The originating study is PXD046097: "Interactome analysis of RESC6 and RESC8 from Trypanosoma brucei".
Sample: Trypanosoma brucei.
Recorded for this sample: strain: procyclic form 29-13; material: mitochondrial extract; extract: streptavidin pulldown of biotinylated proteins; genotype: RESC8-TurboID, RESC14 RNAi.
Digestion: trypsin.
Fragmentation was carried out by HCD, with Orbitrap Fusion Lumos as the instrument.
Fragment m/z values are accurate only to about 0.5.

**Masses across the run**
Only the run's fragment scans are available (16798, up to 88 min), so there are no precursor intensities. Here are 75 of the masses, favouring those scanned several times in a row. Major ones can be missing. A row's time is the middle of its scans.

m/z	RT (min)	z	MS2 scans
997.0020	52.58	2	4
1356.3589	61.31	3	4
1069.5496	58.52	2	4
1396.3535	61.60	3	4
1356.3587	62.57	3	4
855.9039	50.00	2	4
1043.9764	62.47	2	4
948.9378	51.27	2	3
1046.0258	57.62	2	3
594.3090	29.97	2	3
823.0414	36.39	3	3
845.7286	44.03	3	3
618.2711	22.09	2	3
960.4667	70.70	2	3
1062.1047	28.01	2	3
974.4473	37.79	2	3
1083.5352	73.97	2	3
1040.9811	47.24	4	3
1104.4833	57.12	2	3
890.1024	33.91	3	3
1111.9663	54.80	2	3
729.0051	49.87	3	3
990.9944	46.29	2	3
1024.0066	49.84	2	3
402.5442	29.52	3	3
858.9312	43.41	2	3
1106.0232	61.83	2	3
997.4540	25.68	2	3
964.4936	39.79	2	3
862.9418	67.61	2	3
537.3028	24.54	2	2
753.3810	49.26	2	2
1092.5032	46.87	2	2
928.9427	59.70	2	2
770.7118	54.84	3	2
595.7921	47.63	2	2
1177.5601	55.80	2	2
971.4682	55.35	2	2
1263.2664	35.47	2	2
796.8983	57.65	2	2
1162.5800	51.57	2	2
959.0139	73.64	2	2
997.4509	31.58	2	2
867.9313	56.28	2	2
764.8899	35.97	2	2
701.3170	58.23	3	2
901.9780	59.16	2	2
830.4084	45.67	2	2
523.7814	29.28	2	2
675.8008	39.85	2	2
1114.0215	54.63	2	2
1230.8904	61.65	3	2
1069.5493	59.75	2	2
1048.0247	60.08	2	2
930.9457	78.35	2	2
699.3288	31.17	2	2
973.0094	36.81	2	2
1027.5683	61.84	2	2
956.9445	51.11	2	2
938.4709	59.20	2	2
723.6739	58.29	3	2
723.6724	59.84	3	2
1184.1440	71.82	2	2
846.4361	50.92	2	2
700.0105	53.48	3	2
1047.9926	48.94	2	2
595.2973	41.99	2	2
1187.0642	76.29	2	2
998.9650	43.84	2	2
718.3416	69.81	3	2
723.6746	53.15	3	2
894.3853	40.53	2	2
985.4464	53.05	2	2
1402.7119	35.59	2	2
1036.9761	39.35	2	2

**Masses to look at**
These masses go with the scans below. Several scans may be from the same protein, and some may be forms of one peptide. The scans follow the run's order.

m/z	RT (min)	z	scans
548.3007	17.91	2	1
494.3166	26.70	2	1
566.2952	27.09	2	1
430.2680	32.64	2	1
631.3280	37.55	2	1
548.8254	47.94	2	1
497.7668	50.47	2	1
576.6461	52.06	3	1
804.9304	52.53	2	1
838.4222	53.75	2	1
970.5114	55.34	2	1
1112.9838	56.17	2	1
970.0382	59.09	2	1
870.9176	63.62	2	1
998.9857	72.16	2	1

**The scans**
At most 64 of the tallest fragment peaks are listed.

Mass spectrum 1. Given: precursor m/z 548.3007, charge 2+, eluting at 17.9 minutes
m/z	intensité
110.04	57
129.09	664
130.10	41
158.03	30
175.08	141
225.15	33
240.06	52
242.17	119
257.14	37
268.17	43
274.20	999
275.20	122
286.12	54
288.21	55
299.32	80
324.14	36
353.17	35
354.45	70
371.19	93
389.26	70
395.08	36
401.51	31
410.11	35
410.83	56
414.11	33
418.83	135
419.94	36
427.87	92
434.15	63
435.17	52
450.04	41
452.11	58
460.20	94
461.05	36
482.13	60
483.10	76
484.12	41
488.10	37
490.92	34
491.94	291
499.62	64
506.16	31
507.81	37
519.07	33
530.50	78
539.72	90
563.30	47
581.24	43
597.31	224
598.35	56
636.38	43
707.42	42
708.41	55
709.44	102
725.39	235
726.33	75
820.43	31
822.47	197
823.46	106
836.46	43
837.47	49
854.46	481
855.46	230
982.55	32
Ion assignments: 175.08 is y1, 274.20 is y2, 389.26 is y3, 460.20 is y4, 597.31 is y5, 299.32 is y5++, 725.39 is y6, 854.46 is y7, 427.87 is y7++, 982.55 is y8, 491.94 is y8++, 242.17 is b2, 636.38 is b5, 822.47 is b7, 158.03 is y1-NH3, 257.14 is y2-NH3, 708.41 is y6-NH3, 836.46 is y7-H2O, 837.47 is y7-NH3, 418.83 is y7-H2O++, 225.15 is b2-NH3, 353.17 is b3-H2O, 371.19 is b3 or y3-H2O, 110.04 is immonium H, 461.05 is y4 isotope, 598.35 is y5 isotope, 726.33 is y6 isotope, 823.46 is b7 isotope, 855.46 is y7 isotope
Candidates, best first:
  LKEQHADVR [0.99]

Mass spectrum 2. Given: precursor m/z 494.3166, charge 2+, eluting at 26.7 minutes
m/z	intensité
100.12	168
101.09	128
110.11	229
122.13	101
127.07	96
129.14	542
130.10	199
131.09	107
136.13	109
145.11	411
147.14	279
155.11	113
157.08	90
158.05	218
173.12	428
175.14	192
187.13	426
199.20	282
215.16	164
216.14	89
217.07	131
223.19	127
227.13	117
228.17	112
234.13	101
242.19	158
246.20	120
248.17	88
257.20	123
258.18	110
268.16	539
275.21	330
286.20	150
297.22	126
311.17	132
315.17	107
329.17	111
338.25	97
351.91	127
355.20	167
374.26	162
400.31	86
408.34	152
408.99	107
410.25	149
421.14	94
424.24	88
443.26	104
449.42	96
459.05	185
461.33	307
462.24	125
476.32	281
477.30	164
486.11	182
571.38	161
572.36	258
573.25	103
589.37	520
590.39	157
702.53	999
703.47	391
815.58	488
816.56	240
Ion assignments: 147.14 is y1, 275.21 is y2, 374.26 is y3, 461.33 is y4, 589.37 is y5, 702.53 is y6, 351.91 is y6++, 815.58 is y7, 408.34 is y7++, 459.05 is y8++, 173.12 is b2, 286.20 is b3, 129.14 is y1-H2O, 257.20 is y2-H2O, 571.38 is y5-H2O, 572.36 is y5-NH3, 155.11 is b2-H2O, 268.16 is b3-H2O, 145.11 is a2, 462.24 is y4 isotope, 573.25 is y5-NH3 isotope, 590.39 is y5 isotope, 703.47 is y6 isotope, 816.56 is y7 isotope
Candidates, best first:
  ATIIQSVKK [0.99]

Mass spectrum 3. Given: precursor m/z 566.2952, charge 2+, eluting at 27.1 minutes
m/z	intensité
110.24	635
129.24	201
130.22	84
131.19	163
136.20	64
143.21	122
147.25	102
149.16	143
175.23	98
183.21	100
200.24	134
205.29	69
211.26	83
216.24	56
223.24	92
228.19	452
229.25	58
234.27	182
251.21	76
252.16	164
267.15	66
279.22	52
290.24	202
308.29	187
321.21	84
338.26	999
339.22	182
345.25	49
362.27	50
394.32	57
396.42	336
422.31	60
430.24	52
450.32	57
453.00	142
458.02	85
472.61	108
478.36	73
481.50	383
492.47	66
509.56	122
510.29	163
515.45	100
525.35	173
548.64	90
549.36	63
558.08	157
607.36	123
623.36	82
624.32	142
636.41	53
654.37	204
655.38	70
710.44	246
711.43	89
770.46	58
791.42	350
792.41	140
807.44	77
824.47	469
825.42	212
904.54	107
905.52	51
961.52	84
Ion assignments: 147.25 is y1, 234.27 is y2, 362.27 is y3, 525.35 is y4, 654.37 is y5, 791.42 is y6, 396.42 is y6++, 904.54 is y7, 453.00 is y7++, 228.19 is b2, 478.36 is b4, 607.36 is b5, 770.46 is b6, 129.24 is y1-H2O, 216.24 is y2-H2O, 345.25 is y3-NH3, 636.41 is y5-H2O, 211.26 is b2-NH3, 200.24 is a2, 450.32 is a4, 110.24 is immonium H, 136.20 is immonium Y, 655.38 is y5 isotope, 792.41 is y6 isotope, 905.52 is y7 isotope
Candidates, best first:
  LNIHEYQSK [0.99]

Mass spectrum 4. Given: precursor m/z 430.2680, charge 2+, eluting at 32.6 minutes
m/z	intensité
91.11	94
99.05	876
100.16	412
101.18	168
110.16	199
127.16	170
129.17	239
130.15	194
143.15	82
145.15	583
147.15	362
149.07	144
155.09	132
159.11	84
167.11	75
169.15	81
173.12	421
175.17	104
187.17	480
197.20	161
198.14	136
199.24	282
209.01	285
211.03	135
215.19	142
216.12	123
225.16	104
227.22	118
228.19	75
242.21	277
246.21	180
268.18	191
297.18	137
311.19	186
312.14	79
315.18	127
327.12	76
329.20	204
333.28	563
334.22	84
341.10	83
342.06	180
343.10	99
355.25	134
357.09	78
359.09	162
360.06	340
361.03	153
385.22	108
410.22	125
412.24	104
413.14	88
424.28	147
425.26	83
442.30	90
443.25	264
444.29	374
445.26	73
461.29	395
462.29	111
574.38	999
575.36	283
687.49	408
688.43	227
Compared with scan 2, this peptide measures about 128.10 Da lighter. Recurring here: that scan's b2 and y1. Moved by the same mass: that scan's y3 to 246.21 (y2 here), y4 to 333.28 (y3 here), y5 to 461.29 (y4 here), y6 to 574.38 (y5 here), y7 to 687.49 (y6 here).
Ion assignments: 147.15 is y1, 246.21 is y2, 333.28 is y3, 461.29 is y4, 574.38 is y5, 687.49 is y6, 173.12 is b2, 129.17 is y1-H2O, 315.18 is y3-H2O, 443.25 is y4-H2O, 155.09 is b2-H2O, 268.18 is b3-H2O, 145.15 is a2, 462.29 is y4 isotope, 575.36 is y5 isotope, 688.43 is y6 isotope
Candidates, best first:
  ATIIQSVK [0.99]

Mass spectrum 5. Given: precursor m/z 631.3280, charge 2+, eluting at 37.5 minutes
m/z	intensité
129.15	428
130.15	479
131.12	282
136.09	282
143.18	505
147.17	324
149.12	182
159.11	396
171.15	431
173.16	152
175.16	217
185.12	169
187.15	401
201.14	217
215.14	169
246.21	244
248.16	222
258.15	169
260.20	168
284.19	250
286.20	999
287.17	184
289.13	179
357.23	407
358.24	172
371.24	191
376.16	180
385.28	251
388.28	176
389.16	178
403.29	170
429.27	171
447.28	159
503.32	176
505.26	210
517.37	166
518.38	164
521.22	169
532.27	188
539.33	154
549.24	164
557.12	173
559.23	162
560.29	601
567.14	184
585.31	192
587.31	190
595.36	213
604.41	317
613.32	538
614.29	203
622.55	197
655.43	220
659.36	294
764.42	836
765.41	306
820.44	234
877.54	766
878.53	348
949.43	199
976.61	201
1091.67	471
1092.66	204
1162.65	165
Ion assignments: 147.17 is y1, 260.20 is y2, 388.28 is y3, 517.37 is y4, 604.41 is y5, 764.42 is y6, 877.54 is y7, 976.61 is y8, 1091.67 is y9, 1162.65 is y10, 171.15 is b2, 286.20 is b3, 385.28 is b4, 129.15 is y1-H2O, 130.15 is y1-NH3, 371.24 is y3-NH3, 143.18 is a2, 258.15 is a3, 357.23 is a4, 622.55 is precursor-H2O++, 765.41 is y6 isotope, 878.53 is y7 isotope, 1092.66 is y9 isotope
Candidates, best first:
  VADVIC(cam)SEQLK [0.99]

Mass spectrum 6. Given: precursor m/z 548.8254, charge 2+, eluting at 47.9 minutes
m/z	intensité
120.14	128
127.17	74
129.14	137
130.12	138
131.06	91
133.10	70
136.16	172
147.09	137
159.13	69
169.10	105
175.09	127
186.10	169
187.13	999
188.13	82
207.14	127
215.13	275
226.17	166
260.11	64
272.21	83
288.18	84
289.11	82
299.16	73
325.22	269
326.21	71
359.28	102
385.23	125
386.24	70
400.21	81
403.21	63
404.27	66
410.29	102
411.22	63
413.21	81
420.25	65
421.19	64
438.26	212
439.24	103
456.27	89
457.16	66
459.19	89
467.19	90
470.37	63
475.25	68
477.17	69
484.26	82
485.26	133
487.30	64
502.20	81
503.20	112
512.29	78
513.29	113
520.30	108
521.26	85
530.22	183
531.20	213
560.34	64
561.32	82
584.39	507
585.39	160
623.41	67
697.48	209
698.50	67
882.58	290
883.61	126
Ion assignments: 147.09 is y1, 260.11 is y2, 359.28 is y3, 487.30 is y4, 584.39 is y5, 697.48 is y6, 882.58 is y8, 215.13 is b2, 272.21 is b3, 400.21 is b4, 513.29 is b5, 129.14 is y1-H2O, 130.12 is y1-NH3, 470.37 is y4-NH3, 187.13 is a2, 485.26 is a5, 585.39 is y5 isotope, 698.50 is y6 isotope, 883.61 is y8 isotope
Candidates, best first:
  DVGQLPQVIK [0.99]

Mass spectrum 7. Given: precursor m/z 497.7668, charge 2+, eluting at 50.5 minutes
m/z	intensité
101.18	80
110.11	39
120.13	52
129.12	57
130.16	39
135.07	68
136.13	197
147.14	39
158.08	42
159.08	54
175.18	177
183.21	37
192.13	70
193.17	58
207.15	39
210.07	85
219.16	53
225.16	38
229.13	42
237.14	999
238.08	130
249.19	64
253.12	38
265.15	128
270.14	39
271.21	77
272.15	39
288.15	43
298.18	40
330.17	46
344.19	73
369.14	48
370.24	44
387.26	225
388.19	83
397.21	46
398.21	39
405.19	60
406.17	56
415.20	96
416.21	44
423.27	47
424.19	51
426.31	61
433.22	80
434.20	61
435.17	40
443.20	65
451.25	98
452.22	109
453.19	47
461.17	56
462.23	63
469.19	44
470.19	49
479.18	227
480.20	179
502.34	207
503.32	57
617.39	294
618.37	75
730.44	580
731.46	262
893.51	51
Ion assignments: 175.18 is y1, 288.15 is y2, 387.26 is y3, 502.34 is y4, 617.39 is y5, 730.44 is y6, 893.51 is y7, 265.15 is b2, 158.08 is y1-NH3, 271.21 is y2-NH3, 237.14 is a2, 136.13 is immonium Y, 388.19 is y3 isotope, 503.32 is y4 isotope, 618.37 is y5 isotope, 731.46 is y6 isotope
Candidates, best first:
  TYLDDVLR [0.99]

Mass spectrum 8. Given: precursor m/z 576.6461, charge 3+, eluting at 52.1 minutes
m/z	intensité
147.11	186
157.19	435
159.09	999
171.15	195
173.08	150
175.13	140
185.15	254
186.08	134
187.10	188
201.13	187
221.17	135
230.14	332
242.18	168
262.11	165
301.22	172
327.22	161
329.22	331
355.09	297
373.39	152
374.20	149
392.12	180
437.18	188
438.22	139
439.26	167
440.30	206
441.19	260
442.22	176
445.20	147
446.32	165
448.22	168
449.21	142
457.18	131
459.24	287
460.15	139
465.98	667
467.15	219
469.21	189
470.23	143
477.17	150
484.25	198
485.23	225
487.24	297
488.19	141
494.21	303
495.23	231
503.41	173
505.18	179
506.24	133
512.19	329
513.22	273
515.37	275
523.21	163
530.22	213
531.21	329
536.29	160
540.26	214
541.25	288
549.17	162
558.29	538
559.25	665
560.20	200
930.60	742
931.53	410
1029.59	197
Ion assignments: 147.11 is y1, 494.21 is y4, 930.60 is y8, 465.98 is y8++, 1029.59 is y9, 185.15 is b2, 448.22 is b9++, 440.30 is b4-H2O, 157.19 is a2, 515.37 is y9++ or y14+++, 159.09 is immonium W, 931.53 is y8 isotope
Candidates, best first:
  ALWSAAVVPSHDVTFK [0.90]

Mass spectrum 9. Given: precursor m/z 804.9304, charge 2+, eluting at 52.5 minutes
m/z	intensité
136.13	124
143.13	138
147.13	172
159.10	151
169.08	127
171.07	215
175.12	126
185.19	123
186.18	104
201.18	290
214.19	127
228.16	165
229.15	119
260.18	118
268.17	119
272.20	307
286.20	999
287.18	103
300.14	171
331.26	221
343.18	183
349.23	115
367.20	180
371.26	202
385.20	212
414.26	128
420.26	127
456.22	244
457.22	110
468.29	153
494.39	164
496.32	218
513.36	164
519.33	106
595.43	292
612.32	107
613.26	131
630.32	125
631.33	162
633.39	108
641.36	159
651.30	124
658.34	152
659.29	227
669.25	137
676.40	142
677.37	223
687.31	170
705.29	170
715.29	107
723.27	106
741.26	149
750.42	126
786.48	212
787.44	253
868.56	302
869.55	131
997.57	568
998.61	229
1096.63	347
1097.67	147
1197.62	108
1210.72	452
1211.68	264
Ion assignments: nothing assigned
Candidates, best first: unidentified

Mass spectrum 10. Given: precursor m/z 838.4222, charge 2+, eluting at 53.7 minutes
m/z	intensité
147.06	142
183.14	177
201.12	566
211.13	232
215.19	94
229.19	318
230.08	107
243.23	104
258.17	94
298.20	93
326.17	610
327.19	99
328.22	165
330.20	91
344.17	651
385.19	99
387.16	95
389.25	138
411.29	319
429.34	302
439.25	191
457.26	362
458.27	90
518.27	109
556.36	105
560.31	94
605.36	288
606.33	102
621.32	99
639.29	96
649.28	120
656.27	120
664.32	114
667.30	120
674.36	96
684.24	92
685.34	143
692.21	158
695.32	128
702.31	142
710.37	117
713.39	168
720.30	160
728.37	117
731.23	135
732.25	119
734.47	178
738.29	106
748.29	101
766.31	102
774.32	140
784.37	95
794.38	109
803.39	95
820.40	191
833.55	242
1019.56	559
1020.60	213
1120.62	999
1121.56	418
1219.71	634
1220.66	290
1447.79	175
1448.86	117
Ion assignments: 147.06 is y1, 389.25 is y3, 518.27 is y4, 605.36 is y5, 734.47 is y6, 833.55 is y7, 1019.56 is y9, 1120.62 is y10, 1219.71 is y11, 1447.79 is y13, 229.19 is b2, 344.17 is b3, 457.26 is b4, 556.36 is b5, 258.17 is y2-H2O, 211.13 is b2-H2O, 326.17 is b3-H2O, 439.25 is b4-H2O, 201.12 is a2, 429.34 is a4, 458.27 is b4 isotope, 606.33 is y5 isotope, 1020.60 is y9 isotope, 1121.56 is y10 isotope, 1220.66 is y11 isotope, 1448.86 is y13 isotope
Candidates, best first:
  EVDIVTGEVESELEK [0.99]

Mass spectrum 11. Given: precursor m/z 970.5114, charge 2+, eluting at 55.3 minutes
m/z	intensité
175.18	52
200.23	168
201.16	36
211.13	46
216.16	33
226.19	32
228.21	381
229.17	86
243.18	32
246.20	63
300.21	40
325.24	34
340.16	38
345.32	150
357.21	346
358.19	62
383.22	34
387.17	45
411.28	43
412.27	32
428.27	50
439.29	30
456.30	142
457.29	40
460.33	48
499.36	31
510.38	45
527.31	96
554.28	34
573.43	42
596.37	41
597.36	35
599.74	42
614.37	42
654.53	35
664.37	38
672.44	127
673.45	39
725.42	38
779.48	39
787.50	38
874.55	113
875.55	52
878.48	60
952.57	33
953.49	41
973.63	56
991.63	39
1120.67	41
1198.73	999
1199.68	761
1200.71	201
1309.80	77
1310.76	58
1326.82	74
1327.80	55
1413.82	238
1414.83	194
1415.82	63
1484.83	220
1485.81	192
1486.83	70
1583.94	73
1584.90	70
Ion assignments: 175.18 is y1, 246.20 is y2, 345.32 is y3, 460.33 is y4, 573.43 is y5, 672.44 is y6, 787.50 is y7, 874.55 is y8, 973.63 is y9, 1198.73 is y11, 1326.82 is y12, 1413.82 is y13, 1484.83 is y14, 1583.94 is y15, 228.21 is b2, 357.21 is b3, 456.30 is b4, 527.31 is b5, 614.37 is b6, 654.53 is y6-H2O, 1309.80 is y12-NH3, 211.13 is b2-NH3, 340.16 is b3-NH3, 439.29 is b4-NH3, 510.38 is b5-NH3, 596.37 is b6-H2O, 725.42 is b7-NH3, 200.23 is a2, 428.27 is a4, 499.36 is a5, 358.19 is b3 isotope, 457.29 is b4 isotope, 673.45 is y6 isotope, 875.55 is y8 isotope, 1199.68 is y11 isotope, 1310.76 is y12-NH3 isotope, 1327.80 is y12 isotope, 1414.83 is y13 isotope, 1485.81 is y14 isotope, 1584.90 is y15 isotope
Candidates, best first:
  NLEVASQPQVSDVLDVAR [0.99]

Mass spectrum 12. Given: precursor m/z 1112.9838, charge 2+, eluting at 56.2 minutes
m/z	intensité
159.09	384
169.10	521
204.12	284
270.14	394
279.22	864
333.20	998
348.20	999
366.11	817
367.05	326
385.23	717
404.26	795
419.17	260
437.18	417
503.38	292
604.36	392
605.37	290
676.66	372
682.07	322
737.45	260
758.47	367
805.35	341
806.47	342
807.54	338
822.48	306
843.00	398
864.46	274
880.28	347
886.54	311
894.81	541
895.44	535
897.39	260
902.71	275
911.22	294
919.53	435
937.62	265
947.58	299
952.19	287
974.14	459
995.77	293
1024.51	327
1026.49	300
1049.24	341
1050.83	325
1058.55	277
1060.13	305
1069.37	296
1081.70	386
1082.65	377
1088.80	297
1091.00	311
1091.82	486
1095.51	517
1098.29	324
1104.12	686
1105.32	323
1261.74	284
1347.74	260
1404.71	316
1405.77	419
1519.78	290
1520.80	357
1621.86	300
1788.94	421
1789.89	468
Ion assignments: nothing assigned
Candidates, best first: no peptide assigned

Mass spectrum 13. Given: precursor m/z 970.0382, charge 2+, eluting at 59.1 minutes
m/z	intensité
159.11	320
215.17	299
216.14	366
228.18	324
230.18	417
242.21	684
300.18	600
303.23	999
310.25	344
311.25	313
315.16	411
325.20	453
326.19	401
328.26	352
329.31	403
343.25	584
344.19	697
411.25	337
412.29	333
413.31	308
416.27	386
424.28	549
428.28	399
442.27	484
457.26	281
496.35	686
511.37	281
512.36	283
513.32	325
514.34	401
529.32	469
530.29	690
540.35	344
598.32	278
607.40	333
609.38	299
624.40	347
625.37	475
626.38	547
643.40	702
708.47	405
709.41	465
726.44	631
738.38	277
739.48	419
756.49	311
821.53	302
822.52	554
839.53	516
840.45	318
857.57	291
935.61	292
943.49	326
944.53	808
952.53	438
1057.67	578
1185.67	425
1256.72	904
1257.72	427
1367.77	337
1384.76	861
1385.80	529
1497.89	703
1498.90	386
Ion assignments: 303.23 is y2, 944.53 is y8, 1057.67 is y9, 529.32 is y9++, 1185.67 is y10, 1256.72 is y11, 1384.76 is y12, 1497.89 is y13, 242.21 is b2, 343.25 is b3, 442.27 is b4, 325.20 is b3-H2O, 424.28 is b4-H2O, 315.16 is a3, 1257.72 is y11 isotope, 1385.80 is y12 isotope, 1498.90 is y13 isotope
Candidates, best first:
  LQTVIQAQLGENLLDQR [0.99]

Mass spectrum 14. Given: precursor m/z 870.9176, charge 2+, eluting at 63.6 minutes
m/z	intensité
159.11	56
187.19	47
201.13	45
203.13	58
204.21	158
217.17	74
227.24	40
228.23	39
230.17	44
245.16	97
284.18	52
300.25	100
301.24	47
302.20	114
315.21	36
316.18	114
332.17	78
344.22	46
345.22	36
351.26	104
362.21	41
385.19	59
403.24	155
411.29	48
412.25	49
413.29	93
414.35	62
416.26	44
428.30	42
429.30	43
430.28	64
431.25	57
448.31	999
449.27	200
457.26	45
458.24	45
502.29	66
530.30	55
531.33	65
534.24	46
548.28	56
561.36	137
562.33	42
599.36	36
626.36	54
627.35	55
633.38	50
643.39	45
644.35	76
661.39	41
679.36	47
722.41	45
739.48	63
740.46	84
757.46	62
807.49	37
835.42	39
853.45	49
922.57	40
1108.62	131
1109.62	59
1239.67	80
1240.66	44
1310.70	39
Ion assignments: 204.21 is y2, 351.26 is y3, 448.31 is y4, 561.36 is y5, 807.49 is y7, 922.57 is y8, 1108.62 is y10, 1239.67 is y11, 1310.70 is y12, 302.20 is b3, 502.29 is b5, 633.38 is b6, 430.28 is y4-H2O, 643.39 is y6-NH3, 284.18 is b3-H2O, 413.29 is b4-H2O, 159.11 is a2, 403.24 is a4, 449.27 is y4 isotope, 562.33 is y5 isotope, 1109.62 is y10 isotope, 1240.66 is y11 isotope
Candidates, best first:
  VSDEAMGEDFVIPFGK [0.99]

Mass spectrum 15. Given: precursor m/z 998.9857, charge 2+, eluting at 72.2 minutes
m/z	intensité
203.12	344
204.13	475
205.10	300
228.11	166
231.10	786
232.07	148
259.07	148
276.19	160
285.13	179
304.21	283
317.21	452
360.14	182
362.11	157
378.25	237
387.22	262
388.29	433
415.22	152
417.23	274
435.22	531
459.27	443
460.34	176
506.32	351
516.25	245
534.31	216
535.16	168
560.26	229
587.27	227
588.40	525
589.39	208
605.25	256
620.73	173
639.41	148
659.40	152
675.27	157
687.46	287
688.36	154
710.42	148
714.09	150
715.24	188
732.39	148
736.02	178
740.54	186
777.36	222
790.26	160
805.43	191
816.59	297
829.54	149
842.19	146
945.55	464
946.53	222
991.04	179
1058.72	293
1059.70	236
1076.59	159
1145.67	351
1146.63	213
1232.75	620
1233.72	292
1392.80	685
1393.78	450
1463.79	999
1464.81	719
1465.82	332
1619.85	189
Ion assignments: 204.13 is y2, 317.21 is y3, 388.29 is y4, 459.27 is y5, 588.40 is y6, 687.46 is y7, 816.59 is y8, 945.55 is y9, 1058.72 is y10, 1145.67 is y11, 1232.75 is y12, 1392.80 is y13, 1463.79 is y14, 732.39 is y14++, 1619.85 is y16, 231.10 is b2, 378.25 is b3, 435.22 is b4, 534.31 is b5, 605.25 is b6, 360.14 is b3-H2O, 417.23 is b4-H2O, 516.25 is b5-H2O, 587.27 is b6-H2O, 203.12 is a2, 506.32 is a5, 460.34 is y5 isotope, 589.39 is y6 isotope, 688.36 is y7 isotope, 946.53 is y9 isotope, 1059.70 is y10 isotope, 1146.63 is y11 isotope, 1233.72 is y12 isotope, 1393.78 is y13 isotope, 1464.81 is y14 isotope
Candidates, best first:
  TEFGVAC(cam)SSIEEVEAALGK [0.99]

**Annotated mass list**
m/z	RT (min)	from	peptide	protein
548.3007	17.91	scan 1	LKEQHADVR	Uncharacterized protein (Q386I2)
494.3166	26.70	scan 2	ATIIQSVKK	Tb03.30P12.440
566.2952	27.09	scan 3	LNIHEYQSK	Succinate--CoA ligase [ADP-forming] subunit beta, mitochondrial (Q38AM2)
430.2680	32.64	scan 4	ATIIQSVK	Tb03.30P12.440
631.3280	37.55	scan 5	VADVIC(cam)SEQLK	Uncharacterized protein (Q386I2)
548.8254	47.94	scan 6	DVGQLPQVIK	Uncharacterized protein (Q386I2)
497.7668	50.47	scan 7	TYLDDVLR	Uncharacterized protein (Q386I2)
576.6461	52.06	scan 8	ALWSAAVVPSHDVTFK	Tb05.27M3.474
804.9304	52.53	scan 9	unlabelled	-
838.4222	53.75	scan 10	EVDIVTGEVESELEK	Tb05.27M3.474
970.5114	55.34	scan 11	NLEVASQPQVSDVLDVAR	Tb03.30P12.440
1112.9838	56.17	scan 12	unlabelled	-
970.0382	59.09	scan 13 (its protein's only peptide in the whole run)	LQTVIQAQLGENLLDQR	Uncharacterized protein (Q38DW4) (rests on one peptide)
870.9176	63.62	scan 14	VSDEAMGEDFVIPFGK	Tb03.30P12.440
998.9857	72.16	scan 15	TEFGVAC(cam)SSIEEVEAALGK	Succinate--CoA ligase [ADP-forming] subunit beta, mitochondrial (Q38AM2)

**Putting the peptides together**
- Scans 1, 5, 6 and 7: 4 peptides of Uncharacterized protein (Tb11.02.0800, Q386I2). These scans cover residues 196-206, 212-221, 460-468 and 680-687 of its 1501 residues.
- Scans 2, 4, 11 and 14: 4 peptides of Pyruvate dehydrogenase E1 component subunit beta (Tb03.30P12.440, Q57ZD2). These scans cover residues 202-217, 267-275 and 327-344 of its 348 residues.
- Scans 3 and 15: 2 peptides of Succinate--CoA ligase [ADP-forming] subunit beta, mitochondrial (Tb10.6k15.3250, Q38AM2). These scans cover residues 109-117 and 127-145 of its 506 residues.
- Scans 8 and 10: 2 peptides of Uncharacterized protein (Tb05.27M3.474, Q57Z60). These scans cover residues 2699-2713 and 2819-2834 of its 4692 residues.